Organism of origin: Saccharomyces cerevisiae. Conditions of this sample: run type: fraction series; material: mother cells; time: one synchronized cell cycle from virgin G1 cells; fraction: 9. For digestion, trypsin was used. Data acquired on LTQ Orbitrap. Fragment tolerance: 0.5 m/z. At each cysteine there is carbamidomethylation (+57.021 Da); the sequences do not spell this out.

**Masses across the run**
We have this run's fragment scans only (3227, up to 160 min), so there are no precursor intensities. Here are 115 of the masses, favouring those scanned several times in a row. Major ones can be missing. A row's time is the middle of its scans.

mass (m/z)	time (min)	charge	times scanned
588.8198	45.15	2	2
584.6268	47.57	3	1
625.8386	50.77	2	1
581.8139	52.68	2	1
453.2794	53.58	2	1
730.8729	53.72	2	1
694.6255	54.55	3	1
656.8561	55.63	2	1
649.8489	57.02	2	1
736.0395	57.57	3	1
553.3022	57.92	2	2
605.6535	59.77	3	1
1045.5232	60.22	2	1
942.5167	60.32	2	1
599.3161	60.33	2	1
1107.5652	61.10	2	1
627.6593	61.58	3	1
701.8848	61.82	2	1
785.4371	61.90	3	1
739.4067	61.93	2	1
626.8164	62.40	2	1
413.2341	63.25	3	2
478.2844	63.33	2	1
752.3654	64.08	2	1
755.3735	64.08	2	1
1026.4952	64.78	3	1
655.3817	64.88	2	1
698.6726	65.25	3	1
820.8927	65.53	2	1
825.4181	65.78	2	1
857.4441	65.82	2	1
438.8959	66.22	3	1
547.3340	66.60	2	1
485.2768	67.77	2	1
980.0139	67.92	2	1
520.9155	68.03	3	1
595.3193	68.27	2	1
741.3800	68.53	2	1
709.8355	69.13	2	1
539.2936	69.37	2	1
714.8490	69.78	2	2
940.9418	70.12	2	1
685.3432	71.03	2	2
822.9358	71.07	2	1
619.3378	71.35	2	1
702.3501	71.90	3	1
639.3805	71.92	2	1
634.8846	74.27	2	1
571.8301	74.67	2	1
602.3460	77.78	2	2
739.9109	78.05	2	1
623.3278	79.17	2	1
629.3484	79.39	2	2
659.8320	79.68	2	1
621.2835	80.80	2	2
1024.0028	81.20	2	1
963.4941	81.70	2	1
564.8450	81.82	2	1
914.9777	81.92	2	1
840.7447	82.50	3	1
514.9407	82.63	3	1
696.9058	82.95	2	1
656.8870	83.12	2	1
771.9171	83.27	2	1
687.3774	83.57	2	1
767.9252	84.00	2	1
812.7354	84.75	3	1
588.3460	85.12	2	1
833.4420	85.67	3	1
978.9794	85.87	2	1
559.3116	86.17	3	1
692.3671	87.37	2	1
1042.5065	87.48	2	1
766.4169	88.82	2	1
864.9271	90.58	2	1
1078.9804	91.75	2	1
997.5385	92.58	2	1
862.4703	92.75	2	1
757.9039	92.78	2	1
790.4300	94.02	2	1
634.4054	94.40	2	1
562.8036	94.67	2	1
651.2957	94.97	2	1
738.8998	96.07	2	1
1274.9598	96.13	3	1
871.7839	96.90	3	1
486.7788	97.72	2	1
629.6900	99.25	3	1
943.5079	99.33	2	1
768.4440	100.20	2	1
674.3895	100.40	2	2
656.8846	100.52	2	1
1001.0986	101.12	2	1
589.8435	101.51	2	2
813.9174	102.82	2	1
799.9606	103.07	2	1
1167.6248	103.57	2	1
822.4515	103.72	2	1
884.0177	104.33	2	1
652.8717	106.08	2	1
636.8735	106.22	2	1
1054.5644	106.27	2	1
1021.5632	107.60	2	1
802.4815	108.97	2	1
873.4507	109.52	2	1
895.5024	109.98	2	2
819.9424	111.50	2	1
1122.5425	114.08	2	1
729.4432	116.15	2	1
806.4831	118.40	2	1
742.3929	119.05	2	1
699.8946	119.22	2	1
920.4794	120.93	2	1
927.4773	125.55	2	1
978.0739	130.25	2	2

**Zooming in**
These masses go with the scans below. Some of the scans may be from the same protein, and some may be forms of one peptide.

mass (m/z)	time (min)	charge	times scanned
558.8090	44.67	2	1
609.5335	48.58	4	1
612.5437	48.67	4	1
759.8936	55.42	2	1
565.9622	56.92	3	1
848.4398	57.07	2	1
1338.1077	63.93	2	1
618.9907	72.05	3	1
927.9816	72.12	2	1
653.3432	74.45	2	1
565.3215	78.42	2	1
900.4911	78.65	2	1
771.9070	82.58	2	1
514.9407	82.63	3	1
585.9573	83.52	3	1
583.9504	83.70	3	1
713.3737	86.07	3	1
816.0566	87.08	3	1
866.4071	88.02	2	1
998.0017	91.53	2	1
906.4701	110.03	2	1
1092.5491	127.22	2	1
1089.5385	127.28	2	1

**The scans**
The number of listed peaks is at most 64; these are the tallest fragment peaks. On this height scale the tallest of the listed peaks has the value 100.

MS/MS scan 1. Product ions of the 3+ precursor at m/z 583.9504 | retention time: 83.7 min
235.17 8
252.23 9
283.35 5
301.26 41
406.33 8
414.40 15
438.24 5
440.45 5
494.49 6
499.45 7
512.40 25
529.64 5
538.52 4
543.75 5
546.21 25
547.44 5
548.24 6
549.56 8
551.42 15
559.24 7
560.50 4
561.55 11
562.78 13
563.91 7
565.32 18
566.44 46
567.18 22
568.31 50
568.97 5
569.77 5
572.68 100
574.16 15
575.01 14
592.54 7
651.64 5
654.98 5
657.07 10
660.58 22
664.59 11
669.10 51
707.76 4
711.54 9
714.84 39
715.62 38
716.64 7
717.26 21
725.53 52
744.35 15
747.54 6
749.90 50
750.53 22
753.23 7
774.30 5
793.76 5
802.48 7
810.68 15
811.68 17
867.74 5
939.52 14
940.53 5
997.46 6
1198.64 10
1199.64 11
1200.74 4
Explained peaks: 235.17 = b2-NH3, 252.23 = b2, 283.35 = y3-H2O, 301.26 = y3, 414.40 = y4, 438.24 = b4, 499.45 = y9++, 543.75 = b9++, 546.21 = y14+++, 551.42 = y5, 592.54 = y10++, 657.07 = y11++, 664.59 = y6, 669.10 = b11++, 714.84 = y12++, 725.53 = b12++, 749.90 = y13++, 802.48 = b14++, 811.68 = y7, 939.52 = b8, 1199.64 = b10, 1200.74 = b10 M+1
Suggested sequence: NHADEWGEFLHIPGK [confident, 99%]
From: Dynamin-related protein DNM1 (DNM1, P54861)

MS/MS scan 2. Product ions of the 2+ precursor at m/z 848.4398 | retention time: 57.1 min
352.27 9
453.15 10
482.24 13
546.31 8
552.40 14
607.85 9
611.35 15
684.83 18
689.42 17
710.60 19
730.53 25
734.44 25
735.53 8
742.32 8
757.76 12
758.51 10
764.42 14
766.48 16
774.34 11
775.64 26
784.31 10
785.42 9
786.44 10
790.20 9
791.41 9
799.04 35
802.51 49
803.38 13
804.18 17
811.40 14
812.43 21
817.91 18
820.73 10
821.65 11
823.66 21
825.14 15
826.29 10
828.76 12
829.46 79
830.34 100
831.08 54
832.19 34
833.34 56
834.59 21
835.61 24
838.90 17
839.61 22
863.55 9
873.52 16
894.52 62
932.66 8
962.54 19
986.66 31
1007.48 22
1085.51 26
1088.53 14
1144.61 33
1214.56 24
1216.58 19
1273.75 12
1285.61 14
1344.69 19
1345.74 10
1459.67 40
Explained peaks: 352.27 = b3, 482.24 = y4, 611.35 = y5, 689.42 = b6, 730.53 = y13++, 774.34 = a7, 784.31 = b7-H2O, 799.04 = y14++, 802.51 = b7, 803.38 = b7 M+1, 839.61 = precursor-H2O++, 873.52 = b8, 894.52 = y8, 986.66 = b9, 1007.48 = y9, 1085.51 = b10, 1144.61 = y10, 1214.56 = b11, 1273.75 = y11, 1285.61 = b12, 1344.69 = y12, 1345.74 = y12 M+1, 1459.67 = y13
Suggested sequence: VHDAEHIAIVEATYK [confident, 99%]
From: Phosphoribosylglycinamide formyltransferase (ADE8, P04161)

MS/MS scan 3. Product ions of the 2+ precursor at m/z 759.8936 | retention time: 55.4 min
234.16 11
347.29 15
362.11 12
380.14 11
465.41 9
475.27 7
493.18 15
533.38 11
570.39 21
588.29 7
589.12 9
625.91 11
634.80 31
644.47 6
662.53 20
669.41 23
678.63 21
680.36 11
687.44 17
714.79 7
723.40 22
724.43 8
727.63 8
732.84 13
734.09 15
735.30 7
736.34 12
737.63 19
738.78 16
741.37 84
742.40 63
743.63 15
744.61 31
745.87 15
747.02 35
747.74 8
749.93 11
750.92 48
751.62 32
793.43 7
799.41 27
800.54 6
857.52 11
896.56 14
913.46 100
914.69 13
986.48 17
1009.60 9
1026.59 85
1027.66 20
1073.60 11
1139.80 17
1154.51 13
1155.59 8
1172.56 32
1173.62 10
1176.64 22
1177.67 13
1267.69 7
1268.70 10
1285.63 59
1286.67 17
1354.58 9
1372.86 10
Explained peaks: 234.16 = y2, 347.29 = y3, 362.11 = b3-H2O, 380.14 = b3, 475.27 = b4-H2O, 493.18 = b4, 533.38 = y5, 570.39 = y10++, 588.29 = b5-H2O, 634.80 = y11++, 644.47 = y6-H2O, 669.41 = y12-H2O++, 750.92 = precursor-H2O++, 799.41 = y7, 800.54 = y7 M+1, 857.52 = b7, 913.46 = y8, 986.48 = b8, 1026.59 = y9, 1027.66 = y9 M+1, 1073.60 = b9, 1139.80 = y10, 1154.51 = b10-H2O, 1172.56 = b10, 1173.62 = b10 M+1, 1267.69 = b11-H2O, 1268.70 = y11, 1285.63 = b11, 1286.67 = b11 M+1, 1354.58 = b12-H2O
Suggested sequence: YSEIINHESVISK [confident, 99%]
From: E3 ubiquitin-protein ligase BRE1 (BRE1, Q07457)

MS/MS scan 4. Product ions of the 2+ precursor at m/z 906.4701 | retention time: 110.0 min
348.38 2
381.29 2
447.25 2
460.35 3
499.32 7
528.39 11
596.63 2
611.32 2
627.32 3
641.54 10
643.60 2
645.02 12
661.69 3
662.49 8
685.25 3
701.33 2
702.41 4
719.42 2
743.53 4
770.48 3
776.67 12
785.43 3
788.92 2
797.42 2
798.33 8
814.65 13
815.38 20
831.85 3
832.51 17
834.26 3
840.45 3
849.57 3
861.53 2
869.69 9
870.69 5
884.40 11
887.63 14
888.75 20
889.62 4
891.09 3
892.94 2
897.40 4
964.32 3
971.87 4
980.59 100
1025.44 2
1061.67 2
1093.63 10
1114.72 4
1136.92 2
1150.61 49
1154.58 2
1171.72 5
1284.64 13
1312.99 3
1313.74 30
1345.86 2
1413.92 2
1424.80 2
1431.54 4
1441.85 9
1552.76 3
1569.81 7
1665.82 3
Explained peaks: 381.29 = y3, 499.32 = b4, 528.39 = y4, 641.54 = y5, 662.49 = b5, 701.33 = b6-H2O, 702.41 = b6-NH3, 719.42 = b6, 770.48 = y6, 776.67 = y13-H2O++, 814.65 = b7-H2O, 815.38 = b7-NH3, 832.51 = b7, 849.57 = y14++, 980.59 = y8, 1025.44 = b9-NH3, 1093.63 = y9, 1150.61 = y10, 1154.58 = b10-NH3, 1171.72 = b10, 1284.64 = b11, 1313.74 = y11, 1413.92 = b12-H2O, 1424.80 = y12-NH3, 1441.85 = y12, 1569.81 = y13, 1665.82 = b14
Suggested sequence: NQQQYGLPLEIFSFK [confident, 99%]
From: Cytoplasmic tRNA 2-thiolation protein 1 (NCS6, P53088)

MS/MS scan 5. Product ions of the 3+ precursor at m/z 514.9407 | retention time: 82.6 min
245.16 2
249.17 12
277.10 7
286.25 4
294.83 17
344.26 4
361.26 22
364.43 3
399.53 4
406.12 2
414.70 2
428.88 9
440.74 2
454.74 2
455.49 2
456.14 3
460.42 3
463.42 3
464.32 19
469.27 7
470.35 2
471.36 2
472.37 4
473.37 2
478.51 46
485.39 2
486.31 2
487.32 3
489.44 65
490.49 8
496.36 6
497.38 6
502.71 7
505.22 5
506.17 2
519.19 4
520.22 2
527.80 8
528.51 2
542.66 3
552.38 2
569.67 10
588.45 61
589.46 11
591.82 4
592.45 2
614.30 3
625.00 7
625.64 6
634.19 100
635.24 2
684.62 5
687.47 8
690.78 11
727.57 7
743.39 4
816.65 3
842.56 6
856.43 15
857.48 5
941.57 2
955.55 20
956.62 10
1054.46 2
Explained peaks: 294.83 = y4++, 361.26 = y2, 364.43 = b6++, 428.88 = b7++, 464.32 = y7-H2O++, 478.51 = b8++, 489.44 = y3, 490.49 = y3 M+1, 527.80 = b9++, 588.45 = y4, 589.46 = y4 M+1, 687.47 = y5, 727.57 = b6, 856.43 = b7, 857.48 = b7 M+1, 955.55 = b8, 956.62 = b8 M+1
Suggested sequence: IFHTVEEVVQWR [confident, 99%]
From: Pantoate--beta-alanine ligase (PAN6, P40459)

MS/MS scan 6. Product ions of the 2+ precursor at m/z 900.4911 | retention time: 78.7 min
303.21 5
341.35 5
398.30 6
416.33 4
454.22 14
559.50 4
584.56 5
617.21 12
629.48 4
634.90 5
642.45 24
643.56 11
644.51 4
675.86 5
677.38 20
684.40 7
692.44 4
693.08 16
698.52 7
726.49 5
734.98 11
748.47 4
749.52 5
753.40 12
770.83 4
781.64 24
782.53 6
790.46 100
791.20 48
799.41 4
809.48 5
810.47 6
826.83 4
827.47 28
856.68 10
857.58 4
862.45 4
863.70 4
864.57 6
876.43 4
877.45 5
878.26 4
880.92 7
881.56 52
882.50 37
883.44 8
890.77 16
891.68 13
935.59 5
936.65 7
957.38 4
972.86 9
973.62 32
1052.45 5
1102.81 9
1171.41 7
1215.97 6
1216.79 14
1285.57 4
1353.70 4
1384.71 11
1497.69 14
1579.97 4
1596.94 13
Explained peaks: 677.38 = y12++, 698.52 = b6, 734.98 = y13++, 748.47 = y7, 791.20 = y14++, 799.41 = a7, 809.48 = b7-H2O, 810.47 = b7-NH3, 827.47 = b7, 973.62 = y9, 1052.45 = b9, 1102.81 = y10, 1216.79 = y11, 1353.70 = y12
Suggested sequence: FAIDHNEPQLNVIVGK(+6.02) [confident, 99%]
From: Endonuclease NBR9 (NBR9, Q08954)

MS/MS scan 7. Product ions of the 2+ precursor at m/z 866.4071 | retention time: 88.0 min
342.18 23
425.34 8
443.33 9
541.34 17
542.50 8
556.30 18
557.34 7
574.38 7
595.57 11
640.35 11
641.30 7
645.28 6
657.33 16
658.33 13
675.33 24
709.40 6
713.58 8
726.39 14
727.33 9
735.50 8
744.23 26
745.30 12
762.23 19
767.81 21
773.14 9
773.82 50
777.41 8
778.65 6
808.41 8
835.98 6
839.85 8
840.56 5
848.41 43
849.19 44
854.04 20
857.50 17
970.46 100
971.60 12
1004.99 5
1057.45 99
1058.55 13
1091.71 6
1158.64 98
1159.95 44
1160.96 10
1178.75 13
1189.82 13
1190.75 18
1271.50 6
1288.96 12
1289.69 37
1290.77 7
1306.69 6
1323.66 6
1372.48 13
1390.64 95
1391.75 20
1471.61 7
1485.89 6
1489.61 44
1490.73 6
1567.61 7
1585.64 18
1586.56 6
Explained peaks: 342.18 = b3, 425.34 = b4-H2O, 443.33 = b4, 556.30 = b5-H2O, 574.38 = b5, 645.28 = y11++, 657.33 = b6-H2O, 675.33 = b6, 709.40 = y6-NH3, 726.39 = y6, 744.23 = b7-H2O, 762.23 = b7, 857.50 = precursor-H2O++, 970.46 = y8, 971.60 = y8 M+1, 1057.45 = y9, 1058.55 = y9 M+1, 1158.64 = y10, 1271.50 = y11-H2O, 1289.69 = y11, 1290.77 = y11 M+1, 1306.69 = b12-NH3, 1323.66 = b12, 1390.64 = y12, 1391.75 = y12 M+1, 1471.61 = y13-H2O, 1489.61 = y13, 1490.73 = y13 M+1, 1567.61 = b14-H2O, 1585.64 = b14, 1586.56 = b14 M+1
Suggested sequence: NQVTMTSPFMDAYVK [confident, 99%]
From: Malate synthase 1 (MLS1, P30952)

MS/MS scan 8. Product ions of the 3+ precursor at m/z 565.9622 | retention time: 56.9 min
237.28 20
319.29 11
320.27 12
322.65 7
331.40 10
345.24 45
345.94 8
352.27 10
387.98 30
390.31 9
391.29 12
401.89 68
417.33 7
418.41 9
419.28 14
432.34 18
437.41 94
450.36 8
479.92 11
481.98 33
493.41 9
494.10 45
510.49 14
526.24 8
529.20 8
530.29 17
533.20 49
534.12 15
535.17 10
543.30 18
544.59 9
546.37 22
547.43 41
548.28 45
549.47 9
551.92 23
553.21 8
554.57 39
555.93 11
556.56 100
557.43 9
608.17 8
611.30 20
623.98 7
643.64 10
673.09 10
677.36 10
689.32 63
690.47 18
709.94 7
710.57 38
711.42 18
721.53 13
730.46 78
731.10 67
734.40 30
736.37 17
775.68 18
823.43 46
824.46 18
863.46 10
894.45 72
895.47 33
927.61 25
Same neutral mass as scan 2, in a different charge state and at about the same time. The peaks in common include scan 2's b3, b6, y5, y8 and y13++.
Explained peaks: 237.28 = b2, 345.24 = b6++, 352.27 = b3, 401.89 = b7++, 437.41 = b8++, 494.10 = b9++, 533.20 = y14+++, 543.30 = b10++, 608.17 = b11++, 611.30 = y5, 643.64 = b12++, 673.09 = y12++, 689.32 = b6, 690.47 = b6 M+1, 710.57 = y6, 711.42 = y6 M+1, 730.46 = y13++, 775.68 = b14++, 823.43 = y7, 824.46 = y7 M+1, 894.45 = y8, 895.47 = y8 M+1
Suggested sequence: VHDAEHIAIVEATYK [confident, 99%]
From: Phosphoribosylglycinamide formyltransferase (ADE8, P04161)

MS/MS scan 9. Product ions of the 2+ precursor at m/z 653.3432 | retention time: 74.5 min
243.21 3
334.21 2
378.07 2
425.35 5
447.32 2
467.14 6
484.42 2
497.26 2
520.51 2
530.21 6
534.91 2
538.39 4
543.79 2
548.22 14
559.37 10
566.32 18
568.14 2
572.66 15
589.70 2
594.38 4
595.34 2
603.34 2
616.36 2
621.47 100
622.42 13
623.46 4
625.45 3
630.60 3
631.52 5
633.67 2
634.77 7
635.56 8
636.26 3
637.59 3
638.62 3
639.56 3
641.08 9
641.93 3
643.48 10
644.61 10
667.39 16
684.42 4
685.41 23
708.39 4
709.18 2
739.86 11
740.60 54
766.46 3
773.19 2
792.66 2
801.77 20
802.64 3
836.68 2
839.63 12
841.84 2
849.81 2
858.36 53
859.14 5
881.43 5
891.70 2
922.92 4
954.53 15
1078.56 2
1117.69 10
Explained peaks: 334.21 = b3-H2O, 467.14 = b4, 530.21 = y4, 548.22 = b5-H2O, 559.37 = y9++, 566.32 = b5, 740.60 = y6, 839.63 = y7, 954.53 = y8, 1117.69 = y9
Suggested sequence: TSYDVLPVSYR(+6.02) [fairly confident, 95%]
From: 5'-AMP-activated protein kinase subunit gamma (SNF4, P12904)

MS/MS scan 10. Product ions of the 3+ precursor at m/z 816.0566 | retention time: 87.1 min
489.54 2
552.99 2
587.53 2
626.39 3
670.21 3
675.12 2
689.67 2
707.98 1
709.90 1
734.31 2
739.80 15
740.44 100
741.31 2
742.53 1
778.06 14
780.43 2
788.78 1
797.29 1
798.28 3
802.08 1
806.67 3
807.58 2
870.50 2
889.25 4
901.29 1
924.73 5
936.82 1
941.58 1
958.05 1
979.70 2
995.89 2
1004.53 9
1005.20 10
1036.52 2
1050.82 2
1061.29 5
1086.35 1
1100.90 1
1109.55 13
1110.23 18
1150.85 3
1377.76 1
Explained peaks: 626.39 = y6, 689.67 = y13++, 740.44 = y20+++, 778.06 = y21+++, 889.25 = y16++, 924.73 = y17++, 1004.53 = y18++, 1061.29 = y19++, 1109.55 = y20++, 1150.85 = b21++
Suggested sequence: DLPICAYHVSGEYAMLHAAAEK [confident, 99%]
From: Delta-aminolevulinic acid dehydratase (HEM2, P05373)

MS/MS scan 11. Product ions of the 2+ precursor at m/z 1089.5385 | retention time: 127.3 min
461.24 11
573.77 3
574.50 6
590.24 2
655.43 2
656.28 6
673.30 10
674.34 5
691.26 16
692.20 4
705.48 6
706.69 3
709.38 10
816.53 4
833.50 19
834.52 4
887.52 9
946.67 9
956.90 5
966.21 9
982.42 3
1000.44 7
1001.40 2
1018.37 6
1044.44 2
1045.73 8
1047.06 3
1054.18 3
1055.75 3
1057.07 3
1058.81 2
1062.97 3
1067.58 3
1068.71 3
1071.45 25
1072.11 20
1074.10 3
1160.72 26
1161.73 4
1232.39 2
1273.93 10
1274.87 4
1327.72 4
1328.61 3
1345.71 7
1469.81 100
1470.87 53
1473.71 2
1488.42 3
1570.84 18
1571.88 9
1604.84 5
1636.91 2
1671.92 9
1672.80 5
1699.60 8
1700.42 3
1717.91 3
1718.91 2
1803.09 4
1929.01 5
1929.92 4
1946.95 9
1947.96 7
Explained peaks: 461.24 = y4, 574.50 = y5, 590.24 = b5-H2O, 691.26 = b6-H2O, 705.48 = y6, 709.38 = b6, 816.53 = y7-NH3, 833.50 = y7, 834.52 = y7 M+1, 887.52 = b8-H2O, 946.67 = y8, 966.21 = y17++, 1000.44 = b9-H2O, 1018.37 = b9, 1045.73 = y9, 1160.72 = y10, 1161.73 = y10 M+1, 1273.93 = y11, 1274.87 = y11 M+1, 1327.72 = b12-H2O, 1345.71 = b12, 1469.81 = y13, 1470.87 = y13 M+1, 1473.71 = b13, 1570.84 = y14, 1571.88 = y14 M+1, 1604.84 = b14, 1671.92 = y15, 1672.80 = y15 M+1, 1717.91 = b15, 1718.91 = b15 M+1, 1803.09 = y16, 1929.01 = b17-H2O, 1946.95 = b17, 1947.96 = b17 M+1
Suggested sequence: SCQMTTPVIDVIQMLTQGR [confident, 99%]
From: 5'-AMP-activated protein kinase subunit gamma (SNF4, P12904)

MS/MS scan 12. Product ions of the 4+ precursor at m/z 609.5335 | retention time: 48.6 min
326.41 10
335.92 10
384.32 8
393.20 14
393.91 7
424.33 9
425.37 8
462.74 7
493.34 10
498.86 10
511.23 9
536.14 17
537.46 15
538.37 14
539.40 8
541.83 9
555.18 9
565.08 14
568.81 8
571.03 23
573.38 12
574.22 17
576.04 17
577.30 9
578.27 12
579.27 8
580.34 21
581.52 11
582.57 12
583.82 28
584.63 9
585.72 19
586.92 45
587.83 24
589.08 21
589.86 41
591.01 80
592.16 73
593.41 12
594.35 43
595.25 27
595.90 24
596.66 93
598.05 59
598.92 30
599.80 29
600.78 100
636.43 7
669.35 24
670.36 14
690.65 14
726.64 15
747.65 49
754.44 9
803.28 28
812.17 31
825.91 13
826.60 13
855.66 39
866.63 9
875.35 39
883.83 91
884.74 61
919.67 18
Explained peaks: 424.33 = b4, 462.74 = b10-H2O++, 511.23 = b5, 580.34 = b6-H2O, 581.52 = b6-H2O M+1, 585.72 = b12++, 589.86 = y15+++, 636.43 = y17-H2O+++, 669.35 = b7, 690.65 = y11++, 747.65 = y12++, 812.17 = y13++, 825.91 = b16++, 855.66 = y14++, 883.83 = y15++ or b17++, 919.67 = y16++
Suggested sequence: RPVASSAGSENNDHLDDMNHLR [confident, 99%]
From: Protein IVY1 (IVY1, Q04934)

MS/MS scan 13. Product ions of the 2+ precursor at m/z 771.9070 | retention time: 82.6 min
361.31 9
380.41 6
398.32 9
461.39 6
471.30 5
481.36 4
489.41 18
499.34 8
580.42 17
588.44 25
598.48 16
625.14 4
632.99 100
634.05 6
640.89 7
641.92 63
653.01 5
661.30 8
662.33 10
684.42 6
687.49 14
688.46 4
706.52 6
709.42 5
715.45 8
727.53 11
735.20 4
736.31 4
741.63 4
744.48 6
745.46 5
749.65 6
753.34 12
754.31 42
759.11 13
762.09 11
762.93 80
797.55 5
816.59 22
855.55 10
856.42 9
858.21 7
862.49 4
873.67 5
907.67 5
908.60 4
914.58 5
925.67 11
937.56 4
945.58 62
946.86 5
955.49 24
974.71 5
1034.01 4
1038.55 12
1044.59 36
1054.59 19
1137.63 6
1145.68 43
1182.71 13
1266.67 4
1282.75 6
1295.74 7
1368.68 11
The same neutral mass as scan 5, at another charge and at about the same time. The peaks in common include scan 5's b6, b8, y2, y3, y4 and y5.
Explained peaks: 361.31 = y2, 380.41 = b3-H2O, 398.32 = b3, 481.36 = b4-H2O, 489.41 = y3, 499.34 = b4, 580.42 = b5-H2O, 588.44 = y4, 598.48 = b5, 632.99 = y10-H2O++, 641.92 = y10++, 687.49 = y5, 688.46 = y5 M+1, 709.42 = b6-H2O, 715.45 = y11++, 727.53 = b6, 762.93 = precursor-H2O++, 816.59 = y6, 937.56 = b8-H2O, 945.58 = y7, 955.49 = b8, 1044.59 = y8, 1054.59 = b9, 1145.68 = y9, 1182.71 = b10, 1282.75 = y10, 1368.68 = b11
Suggested sequence: IFHTVEEVVQWR [confident, 99%]
From: Pantoate--beta-alanine ligase (PAN6, P40459)

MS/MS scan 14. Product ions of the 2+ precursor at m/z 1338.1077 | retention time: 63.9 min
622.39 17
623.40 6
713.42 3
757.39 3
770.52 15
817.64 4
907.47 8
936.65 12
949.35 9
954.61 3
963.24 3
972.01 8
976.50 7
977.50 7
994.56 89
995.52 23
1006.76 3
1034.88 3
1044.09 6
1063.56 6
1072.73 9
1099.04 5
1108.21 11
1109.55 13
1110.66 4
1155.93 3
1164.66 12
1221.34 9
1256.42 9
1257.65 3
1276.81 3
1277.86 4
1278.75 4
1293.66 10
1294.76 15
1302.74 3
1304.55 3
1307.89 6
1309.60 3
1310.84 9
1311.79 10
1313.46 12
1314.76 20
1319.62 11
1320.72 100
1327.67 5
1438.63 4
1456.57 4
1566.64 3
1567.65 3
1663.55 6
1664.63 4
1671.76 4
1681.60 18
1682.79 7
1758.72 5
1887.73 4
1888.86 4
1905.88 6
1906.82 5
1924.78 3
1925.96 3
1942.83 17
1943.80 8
Explained peaks: 713.42 = y6, 770.52 = y7, 907.47 = y8, 972.01 = y18++, 994.56 = y9, 995.52 = y9 M+1, 1044.09 = y20++, 1072.73 = y21++, 1108.21 = y22++, 1109.55 = y10, 1110.66 = y10 M+1, 1164.66 = y23++, 1221.34 = y24++, 1256.42 = y11, 1309.60 = y12-H2O, 1320.72 = a14, 1327.67 = y12, 1438.63 = y13-H2O, 1456.57 = y13, 1567.65 = y14-NH3, 1671.76 = y15, 1681.60 = b17, 1682.79 = b17 M+1, 1758.72 = y16, 1905.88 = b19, 1906.82 = b19 M+1, 1924.78 = y18-H2O, 1942.83 = y18, 1943.80 = y18 M+1
Suggested sequence: FSIIAGGSPSSSQEAFDSHGNTEHGR [confident, 99%]
From: Vacuolar zinc transporter ZRC1 (ZRC1, P20107)

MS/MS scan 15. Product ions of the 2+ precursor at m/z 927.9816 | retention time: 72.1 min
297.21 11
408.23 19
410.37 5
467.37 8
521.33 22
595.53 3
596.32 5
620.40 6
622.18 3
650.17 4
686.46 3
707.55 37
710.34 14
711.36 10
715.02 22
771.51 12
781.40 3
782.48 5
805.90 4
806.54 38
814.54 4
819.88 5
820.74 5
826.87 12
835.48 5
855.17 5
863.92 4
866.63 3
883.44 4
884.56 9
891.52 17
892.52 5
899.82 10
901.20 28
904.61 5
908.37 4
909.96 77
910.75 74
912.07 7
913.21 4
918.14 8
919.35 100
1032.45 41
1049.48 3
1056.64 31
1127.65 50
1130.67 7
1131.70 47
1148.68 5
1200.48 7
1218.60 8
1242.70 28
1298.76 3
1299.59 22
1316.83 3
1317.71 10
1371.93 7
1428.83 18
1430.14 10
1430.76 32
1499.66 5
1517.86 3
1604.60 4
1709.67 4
Explained peaks: 297.21 = b3-NH3, 408.23 = y4, 410.37 = b4-NH3, 467.37 = b5-NH3, 521.33 = y5, 596.32 = b6-NH3, 620.40 = y6, 686.46 = y13++, 707.55 = y7, 710.34 = b7-H2O, 715.02 = y14++, 771.51 = y15++ or a8, 781.40 = b8-H2O, 782.48 = b8-NH3, 806.54 = y8, 835.48 = y16++, 863.92 = y17++, 908.37 = a9, 919.35 = precursor-H2O++, 1032.45 = b10-NH3, 1049.48 = b10, 1056.64 = y10, 1127.65 = y11, 1130.67 = b11-H2O, 1148.68 = b11, 1218.60 = b12-NH3, 1242.70 = y12, 1316.83 = b13-H2O, 1317.71 = b13-NH3, 1428.83 = y14, 1430.76 = b14-NH3, 1517.86 = b15-NH3
Suggested sequence: QGQLGEDAHIVSVISSSK [confident, 99%]
From: Phosphoribosylglycinamide formyltransferase (ADE8, P04161)

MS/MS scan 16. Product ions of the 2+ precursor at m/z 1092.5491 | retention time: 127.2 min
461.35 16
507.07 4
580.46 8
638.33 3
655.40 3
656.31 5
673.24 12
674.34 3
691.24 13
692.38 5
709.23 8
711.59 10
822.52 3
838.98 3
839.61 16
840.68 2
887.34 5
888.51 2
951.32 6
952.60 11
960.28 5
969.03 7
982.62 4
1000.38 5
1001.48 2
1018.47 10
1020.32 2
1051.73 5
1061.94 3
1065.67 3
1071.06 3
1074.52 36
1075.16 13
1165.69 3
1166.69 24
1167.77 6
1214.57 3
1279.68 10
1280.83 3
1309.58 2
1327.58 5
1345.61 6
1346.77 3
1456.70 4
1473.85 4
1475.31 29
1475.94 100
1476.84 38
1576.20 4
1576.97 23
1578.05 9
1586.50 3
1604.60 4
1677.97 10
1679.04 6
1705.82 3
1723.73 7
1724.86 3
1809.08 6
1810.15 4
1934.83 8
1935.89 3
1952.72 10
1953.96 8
Relative to scan 11, the neutral mass is about 6.02 Da heavier. The peaks in common include that scan's b6, b9, b12 and b13. Moved by the same mass: that scan's y5 to 580.46, y6 to 711.59, y7 to 839.61, y8 to 952.60, y9 to 1051.73.
Explained peaks: 580.46 = y5, 691.24 = b6-H2O, 709.23 = b6, 711.59 = y6, 822.52 = y7-NH3, 839.61 = y7, 840.68 = y7 M+1, 887.34 = b8-H2O, 952.60 = y8, 969.03 = y17++, 1018.47 = b9, 1051.73 = y9, 1166.69 = y10, 1167.77 = y10 M+1, 1214.57 = b11-H2O, 1279.68 = y11, 1280.83 = y11 M+1, 1345.61 = b12, 1346.77 = b12 M+1, 1456.70 = b13-NH3, 1473.85 = b13, 1475.94 = y13, 1476.84 = y13 M+1, 1576.97 = y14, 1578.05 = y14 M+1, 1677.97 = y15, 1679.04 = y15 M+1, 1809.08 = y16, 1810.15 = y16 M+1
Suggested sequence: SCQMTTPVIDVIQMLTQGR(+6.02) [confident, 99%]
From: 5'-AMP-activated protein kinase subunit gamma (SNF4, P12904)

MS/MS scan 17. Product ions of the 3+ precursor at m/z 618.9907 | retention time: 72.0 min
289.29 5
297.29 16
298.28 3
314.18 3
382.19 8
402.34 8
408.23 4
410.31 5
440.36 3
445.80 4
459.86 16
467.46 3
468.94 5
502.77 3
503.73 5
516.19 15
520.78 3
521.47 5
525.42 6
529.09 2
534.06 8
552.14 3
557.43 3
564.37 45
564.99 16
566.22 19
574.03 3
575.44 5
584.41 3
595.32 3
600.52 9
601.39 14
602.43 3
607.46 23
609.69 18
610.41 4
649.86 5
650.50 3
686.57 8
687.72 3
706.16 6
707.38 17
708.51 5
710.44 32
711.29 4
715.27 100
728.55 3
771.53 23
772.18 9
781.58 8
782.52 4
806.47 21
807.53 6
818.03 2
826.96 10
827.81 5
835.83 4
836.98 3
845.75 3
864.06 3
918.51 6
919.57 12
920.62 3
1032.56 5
Same neutral mass as scan 15, in a different charge state and at about the same time. Recurring here: that scan's y4, y7, y8, y13++, y14++ and y17++.
Explained peaks: 314.18 = b3, 408.23 = y4, 459.86 = b9-H2O++, 516.19 = b10-H2O++, 525.42 = b10++, 564.37 = y11++, 566.22 = b11-H2O++ or b11-NH3++, 595.32 = b6-H2O, 609.69 = b12-H2O++ or b12-NH3++, 686.57 = y13++, 707.38 = y7, 708.51 = y7 M+1, 710.44 = b7-H2O, 715.27 = y14++, 771.53 = y15++, 806.47 = y8, 807.53 = y8 M+1, 864.06 = y17++, 919.57 = y9, 920.62 = y9 M+1
Suggested sequence: QGQLGEDAHIVSVISSSK [confident, 99%]
From: Phosphoribosylglycinamide formyltransferase (ADE8, P04161)

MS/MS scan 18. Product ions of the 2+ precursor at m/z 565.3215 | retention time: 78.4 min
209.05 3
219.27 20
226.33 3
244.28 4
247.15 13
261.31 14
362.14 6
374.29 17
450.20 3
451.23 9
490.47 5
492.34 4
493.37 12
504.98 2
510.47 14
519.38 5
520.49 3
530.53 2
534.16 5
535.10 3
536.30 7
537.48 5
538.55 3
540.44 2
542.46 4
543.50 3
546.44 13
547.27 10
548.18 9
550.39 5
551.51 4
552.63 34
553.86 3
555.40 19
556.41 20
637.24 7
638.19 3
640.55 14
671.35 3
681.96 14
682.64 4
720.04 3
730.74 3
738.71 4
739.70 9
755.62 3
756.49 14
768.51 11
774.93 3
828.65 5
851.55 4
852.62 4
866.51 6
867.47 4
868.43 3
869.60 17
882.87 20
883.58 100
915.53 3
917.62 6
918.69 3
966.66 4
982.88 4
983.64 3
Explained peaks: 219.27 = a2, 247.15 = b2, 362.14 = b3, 493.37 = y4, 556.41 = precursor-H2O++, 637.24 = b5, 638.19 = b5 M+1, 640.55 = y5, 768.51 = y6, 866.51 = y7-NH3, 867.47 = y7-NH3 M+1, 883.58 = y7
Suggested sequence: FVDQFLINK(+6.02) [confident, 99%]
From: Fe-S cluster assembly protein DRE2 (DRE2, P36152)

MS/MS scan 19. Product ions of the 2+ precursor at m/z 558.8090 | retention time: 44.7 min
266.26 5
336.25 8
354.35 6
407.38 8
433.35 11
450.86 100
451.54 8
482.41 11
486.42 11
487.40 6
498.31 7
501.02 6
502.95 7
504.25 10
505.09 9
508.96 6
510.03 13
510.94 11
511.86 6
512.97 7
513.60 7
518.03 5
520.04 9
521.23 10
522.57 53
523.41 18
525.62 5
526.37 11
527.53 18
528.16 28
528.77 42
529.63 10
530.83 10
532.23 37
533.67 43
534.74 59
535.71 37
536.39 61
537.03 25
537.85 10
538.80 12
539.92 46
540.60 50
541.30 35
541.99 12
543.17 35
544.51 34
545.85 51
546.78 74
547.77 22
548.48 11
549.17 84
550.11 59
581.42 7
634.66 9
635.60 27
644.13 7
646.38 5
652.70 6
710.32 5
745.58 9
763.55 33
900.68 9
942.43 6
Explained peaks: 336.25 = b3-H2O, 354.35 = b3, 407.38 = y3, 450.86 = y7++, 482.41 = b4, 536.39 = y4, 581.42 = b5, 635.60 = y5, 710.32 = b6, 745.58 = y6-H2O, 763.55 = y6, 900.68 = y7
Suggested sequence: SEHQVELIR(+6.02) [fairly confident, 95%]
From: Protein BMH2 (BMH2, P34730)

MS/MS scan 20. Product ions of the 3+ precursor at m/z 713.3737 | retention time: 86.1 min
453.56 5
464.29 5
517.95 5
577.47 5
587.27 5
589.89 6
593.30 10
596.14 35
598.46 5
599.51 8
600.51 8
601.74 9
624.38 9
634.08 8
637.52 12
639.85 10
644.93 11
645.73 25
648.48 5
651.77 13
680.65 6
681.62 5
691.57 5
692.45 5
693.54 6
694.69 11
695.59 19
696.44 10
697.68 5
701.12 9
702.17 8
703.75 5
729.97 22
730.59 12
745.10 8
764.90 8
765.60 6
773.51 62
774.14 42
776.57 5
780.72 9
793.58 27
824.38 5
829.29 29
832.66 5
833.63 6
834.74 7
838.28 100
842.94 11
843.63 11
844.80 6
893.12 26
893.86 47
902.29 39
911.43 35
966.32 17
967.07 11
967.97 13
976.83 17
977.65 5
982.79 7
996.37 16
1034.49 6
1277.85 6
Explained peaks: 464.29 = b4, 517.95 = y9++, 593.30 = b5, 601.74 = y16+++, 624.38 = y11++, 637.52 = y5, 645.73 = y17+++, 729.97 = y13++, 773.51 = y14++, 838.28 = y15++, 893.12 = y16-H2O++, 902.29 = y16++, 967.97 = y17++, 982.79 = b18++, 996.37 = y18++, 1034.49 = y9
Suggested sequence: FGMQESPDLVGVLKPHIDR [confident, 99%]
From: Reticulon-like protein 2 (RTN2, Q12443)

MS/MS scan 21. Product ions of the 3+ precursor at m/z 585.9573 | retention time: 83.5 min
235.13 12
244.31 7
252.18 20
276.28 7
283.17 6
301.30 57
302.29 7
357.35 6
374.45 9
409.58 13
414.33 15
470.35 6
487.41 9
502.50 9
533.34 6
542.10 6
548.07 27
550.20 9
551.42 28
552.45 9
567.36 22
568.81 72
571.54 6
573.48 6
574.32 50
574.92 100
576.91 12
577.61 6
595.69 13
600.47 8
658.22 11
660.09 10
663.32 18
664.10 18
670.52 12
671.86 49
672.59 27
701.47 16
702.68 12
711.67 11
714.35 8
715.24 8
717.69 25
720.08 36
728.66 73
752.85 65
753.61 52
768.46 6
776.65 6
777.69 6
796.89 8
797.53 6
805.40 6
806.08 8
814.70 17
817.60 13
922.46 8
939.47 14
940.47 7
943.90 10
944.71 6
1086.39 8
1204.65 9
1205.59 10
Compared with scan 1, the neutral mass is about 6.02 Da heavier. The peaks in common include scan 1's b2 and b8. Shifted by that mass, divided by the ion's charge: scan 1's y6 to 670.52, y7 to 817.60, y10++ to 595.69, y12++ to 717.69, y13++ to 752.85.
Explained peaks: 235.13 = b2-NH3, 252.18 = b2, 409.58 = y7++, 470.35 = b8++, 502.50 = y9++ or y13+++, 548.07 = y14+++, 550.20 = b5-NH3, 567.36 = b5, 595.69 = y10++, 600.47 = b10++, 660.09 = y11++ or b11-H2O++, 670.52 = y6, 717.69 = y12++, 752.85 = y13++, 817.60 = y7, 922.46 = b8-NH3, 939.47 = b8, 940.47 = b8 M+1, 1086.39 = b9
Suggested sequence: NHADEWGEFLHIPGK(+6.02) [confident, 99%]
From: Dynamin-related protein DNM1 (DNM1, P54861)

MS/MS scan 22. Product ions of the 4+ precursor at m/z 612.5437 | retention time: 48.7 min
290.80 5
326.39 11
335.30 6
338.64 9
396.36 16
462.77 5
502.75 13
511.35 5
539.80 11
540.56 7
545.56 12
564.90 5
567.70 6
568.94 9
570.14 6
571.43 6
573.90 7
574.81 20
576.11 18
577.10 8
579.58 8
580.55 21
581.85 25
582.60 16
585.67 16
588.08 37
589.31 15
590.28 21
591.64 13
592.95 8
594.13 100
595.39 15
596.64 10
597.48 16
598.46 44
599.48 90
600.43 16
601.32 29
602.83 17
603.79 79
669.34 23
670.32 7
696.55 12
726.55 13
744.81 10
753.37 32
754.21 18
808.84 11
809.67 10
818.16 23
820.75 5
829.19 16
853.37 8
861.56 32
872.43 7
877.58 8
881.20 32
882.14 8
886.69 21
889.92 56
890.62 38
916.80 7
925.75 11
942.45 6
Explained peaks: nothing assigned
Suggested sequence: no confident match

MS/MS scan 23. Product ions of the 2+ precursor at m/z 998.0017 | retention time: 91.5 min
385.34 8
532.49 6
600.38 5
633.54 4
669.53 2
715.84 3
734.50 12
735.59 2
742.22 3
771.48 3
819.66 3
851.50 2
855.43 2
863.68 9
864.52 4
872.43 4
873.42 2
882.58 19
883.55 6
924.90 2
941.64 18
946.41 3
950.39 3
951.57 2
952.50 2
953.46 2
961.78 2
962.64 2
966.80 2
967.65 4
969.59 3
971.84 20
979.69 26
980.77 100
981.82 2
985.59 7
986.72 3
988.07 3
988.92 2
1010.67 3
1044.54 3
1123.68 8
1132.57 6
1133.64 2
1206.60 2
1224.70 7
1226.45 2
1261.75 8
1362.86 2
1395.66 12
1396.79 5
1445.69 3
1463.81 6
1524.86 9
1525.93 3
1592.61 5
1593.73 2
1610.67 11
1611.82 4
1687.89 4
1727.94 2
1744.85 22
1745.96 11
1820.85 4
Explained peaks: 385.34 = y3, 532.49 = y4, 600.38 = b5, 633.54 = y5, 734.50 = y6, 735.59 = y6 M+1, 771.48 = b7, 855.43 = b8-NH3, 863.68 = y7, 864.52 = y7 M+1, 872.43 = b8, 873.42 = b8 M+1, 941.64 = y16++, 967.65 = b9-H2O, 985.59 = b9, 986.72 = b9 M+1, 1010.67 = y8, 1123.68 = y9, 1132.57 = b10, 1133.64 = b10 M+1, 1224.70 = y10, 1261.75 = b11, 1362.86 = b12, 1395.66 = y12, 1396.79 = y12 M+1, 1445.69 = b13-H2O, 1463.81 = b13, 1524.86 = y13, 1525.93 = y13 M+1, 1610.67 = b14, 1611.82 = b14 M+1, 1687.89 = y14, 1727.94 = y15-NH3, 1744.85 = y15, 1745.96 = y15 M+1, 1820.85 = b16
Suggested sequence: LHGYEGNTLFETTFPIR [confident, 99%]
From: Purine nucleoside phosphorylase (PNP1, Q05788)

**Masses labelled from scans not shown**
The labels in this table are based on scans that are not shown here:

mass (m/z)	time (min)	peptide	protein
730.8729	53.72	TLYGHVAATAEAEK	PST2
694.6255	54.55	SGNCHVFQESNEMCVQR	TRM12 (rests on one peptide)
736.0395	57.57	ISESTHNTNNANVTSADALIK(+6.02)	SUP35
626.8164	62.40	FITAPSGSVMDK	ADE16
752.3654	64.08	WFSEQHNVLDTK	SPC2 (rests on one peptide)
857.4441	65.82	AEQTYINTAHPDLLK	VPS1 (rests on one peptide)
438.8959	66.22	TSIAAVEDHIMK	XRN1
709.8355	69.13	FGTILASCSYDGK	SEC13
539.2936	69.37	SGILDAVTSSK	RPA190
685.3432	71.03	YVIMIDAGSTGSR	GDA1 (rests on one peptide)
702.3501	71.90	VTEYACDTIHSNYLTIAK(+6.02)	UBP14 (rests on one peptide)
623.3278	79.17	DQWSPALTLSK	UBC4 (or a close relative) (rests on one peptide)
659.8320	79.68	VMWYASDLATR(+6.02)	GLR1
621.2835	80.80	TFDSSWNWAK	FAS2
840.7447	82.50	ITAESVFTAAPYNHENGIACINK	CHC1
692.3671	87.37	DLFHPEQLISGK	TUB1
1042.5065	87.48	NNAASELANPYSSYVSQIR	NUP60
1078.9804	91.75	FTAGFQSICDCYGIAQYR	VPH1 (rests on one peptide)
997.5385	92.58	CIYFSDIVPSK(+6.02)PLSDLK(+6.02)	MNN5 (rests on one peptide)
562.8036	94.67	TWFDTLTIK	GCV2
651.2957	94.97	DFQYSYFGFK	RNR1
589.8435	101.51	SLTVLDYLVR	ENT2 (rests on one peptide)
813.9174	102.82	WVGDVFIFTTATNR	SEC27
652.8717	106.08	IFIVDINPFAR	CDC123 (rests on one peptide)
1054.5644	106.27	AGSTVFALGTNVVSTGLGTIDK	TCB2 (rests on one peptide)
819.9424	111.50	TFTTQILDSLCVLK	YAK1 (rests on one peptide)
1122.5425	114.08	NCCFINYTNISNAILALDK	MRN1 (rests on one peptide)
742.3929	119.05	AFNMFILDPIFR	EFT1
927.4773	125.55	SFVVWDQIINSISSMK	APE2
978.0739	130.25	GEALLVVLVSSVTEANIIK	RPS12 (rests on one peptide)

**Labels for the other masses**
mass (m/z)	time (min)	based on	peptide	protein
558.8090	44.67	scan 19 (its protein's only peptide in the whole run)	SEHQVELIR(+6.02)	BMH2 (rests on one peptide)
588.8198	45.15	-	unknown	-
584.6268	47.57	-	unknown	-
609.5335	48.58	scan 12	RPVASSAGSENNDHLDDMNHLR	IVY1
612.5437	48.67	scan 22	unknown	-
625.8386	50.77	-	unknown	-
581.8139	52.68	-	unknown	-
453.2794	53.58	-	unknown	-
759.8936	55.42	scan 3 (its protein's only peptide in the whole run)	YSEIINHESVISK	BRE1 (rests on one peptide)
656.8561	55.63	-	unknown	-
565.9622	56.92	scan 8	VHDAEHIAIVEATYK	ADE8
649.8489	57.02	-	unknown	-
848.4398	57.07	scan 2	VHDAEHIAIVEATYK	ADE8
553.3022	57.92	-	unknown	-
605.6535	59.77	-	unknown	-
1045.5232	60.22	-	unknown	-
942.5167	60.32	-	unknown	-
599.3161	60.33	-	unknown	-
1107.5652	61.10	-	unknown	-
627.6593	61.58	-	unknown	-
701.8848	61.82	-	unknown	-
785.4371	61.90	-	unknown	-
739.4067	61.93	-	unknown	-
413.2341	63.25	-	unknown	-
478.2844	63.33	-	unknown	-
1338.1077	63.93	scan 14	FSIIAGGSPSSSQEAFDSHGNTEHGR	ZRC1
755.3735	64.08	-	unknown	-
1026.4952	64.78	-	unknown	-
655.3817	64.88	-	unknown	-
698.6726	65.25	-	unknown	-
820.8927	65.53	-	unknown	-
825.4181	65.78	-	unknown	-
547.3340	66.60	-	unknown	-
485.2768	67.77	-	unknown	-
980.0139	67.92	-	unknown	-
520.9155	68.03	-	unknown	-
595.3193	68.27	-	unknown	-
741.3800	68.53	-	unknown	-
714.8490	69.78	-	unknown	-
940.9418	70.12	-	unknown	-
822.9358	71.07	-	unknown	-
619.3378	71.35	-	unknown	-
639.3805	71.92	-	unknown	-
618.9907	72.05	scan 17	QGQLGEDAHIVSVISSSK	ADE8
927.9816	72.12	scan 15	QGQLGEDAHIVSVISSSK	ADE8
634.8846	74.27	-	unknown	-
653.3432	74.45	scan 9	TSYDVLPVSYR(+6.02)	SNF4
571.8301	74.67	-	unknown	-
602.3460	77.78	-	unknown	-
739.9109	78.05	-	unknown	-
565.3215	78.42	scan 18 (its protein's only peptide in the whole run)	FVDQFLINK(+6.02)	DRE2 (rests on one peptide)
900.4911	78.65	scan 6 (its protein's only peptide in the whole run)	FAIDHNEPQLNVIVGK(+6.02)	NBR9 (rests on one peptide)
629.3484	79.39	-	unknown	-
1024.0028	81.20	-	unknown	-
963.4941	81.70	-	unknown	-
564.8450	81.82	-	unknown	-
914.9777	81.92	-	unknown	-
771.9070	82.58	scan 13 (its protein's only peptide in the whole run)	IFHTVEEVVQWR	PAN6 (rests on one peptide)
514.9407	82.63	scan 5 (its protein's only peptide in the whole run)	IFHTVEEVVQWR	PAN6 (rests on one peptide)
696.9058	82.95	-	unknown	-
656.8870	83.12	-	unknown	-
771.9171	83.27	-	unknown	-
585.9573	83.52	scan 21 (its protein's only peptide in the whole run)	NHADEWGEFLHIPGK(+6.02)	DNM1 (rests on one peptide)
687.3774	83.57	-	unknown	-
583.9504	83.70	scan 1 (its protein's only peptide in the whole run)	NHADEWGEFLHIPGK	DNM1 (rests on one peptide)
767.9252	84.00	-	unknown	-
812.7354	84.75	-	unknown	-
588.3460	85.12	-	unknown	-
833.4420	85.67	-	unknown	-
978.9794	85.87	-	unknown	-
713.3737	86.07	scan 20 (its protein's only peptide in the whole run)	FGMQESPDLVGVLKPHIDR	RTN2 (rests on one peptide)
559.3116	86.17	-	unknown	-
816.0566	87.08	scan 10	DLPICAYHVSGEYAMLHAAAEK	HEM2
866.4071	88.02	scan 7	NQVTMTSPFMDAYVK	MLS1
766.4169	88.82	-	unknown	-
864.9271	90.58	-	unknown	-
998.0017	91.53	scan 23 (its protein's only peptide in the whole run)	LHGYEGNTLFETTFPIR	PNP1 (rests on one peptide)
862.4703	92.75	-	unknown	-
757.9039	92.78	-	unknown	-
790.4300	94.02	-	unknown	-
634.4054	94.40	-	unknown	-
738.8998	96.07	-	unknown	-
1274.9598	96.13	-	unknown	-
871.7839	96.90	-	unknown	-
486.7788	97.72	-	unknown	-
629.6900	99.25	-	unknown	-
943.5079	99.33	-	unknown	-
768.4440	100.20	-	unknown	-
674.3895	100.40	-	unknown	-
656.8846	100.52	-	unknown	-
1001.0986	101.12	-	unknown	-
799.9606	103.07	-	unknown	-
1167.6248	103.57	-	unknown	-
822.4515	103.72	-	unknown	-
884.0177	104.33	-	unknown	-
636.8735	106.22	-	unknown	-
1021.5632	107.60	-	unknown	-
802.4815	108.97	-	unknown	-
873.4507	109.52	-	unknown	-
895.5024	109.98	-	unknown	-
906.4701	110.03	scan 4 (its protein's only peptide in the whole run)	NQQQYGLPLEIFSFK	NCS6 (rests on one peptide)
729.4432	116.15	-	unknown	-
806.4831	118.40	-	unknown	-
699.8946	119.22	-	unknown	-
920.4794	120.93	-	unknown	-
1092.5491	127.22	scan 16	SCQMTTPVIDVIQMLTQGR(+6.02)	SNF4
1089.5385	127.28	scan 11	SCQMTTPVIDVIQMLTQGR	SNF4

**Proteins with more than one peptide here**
- Scans 2, 8, 15 and 17: 2 peptides of Phosphoribosylglycinamide formyltransferase (ADE8, P04161). These scans cover residues 24-41 and 193-207 of its 214 residues.
- Scans 9, 11 and 16: 2 peptides of 5'-AMP-activated protein kinase subunit gamma (SNF4, P12904). These scans cover residues 30-40 and 201-219 of its 322 residues.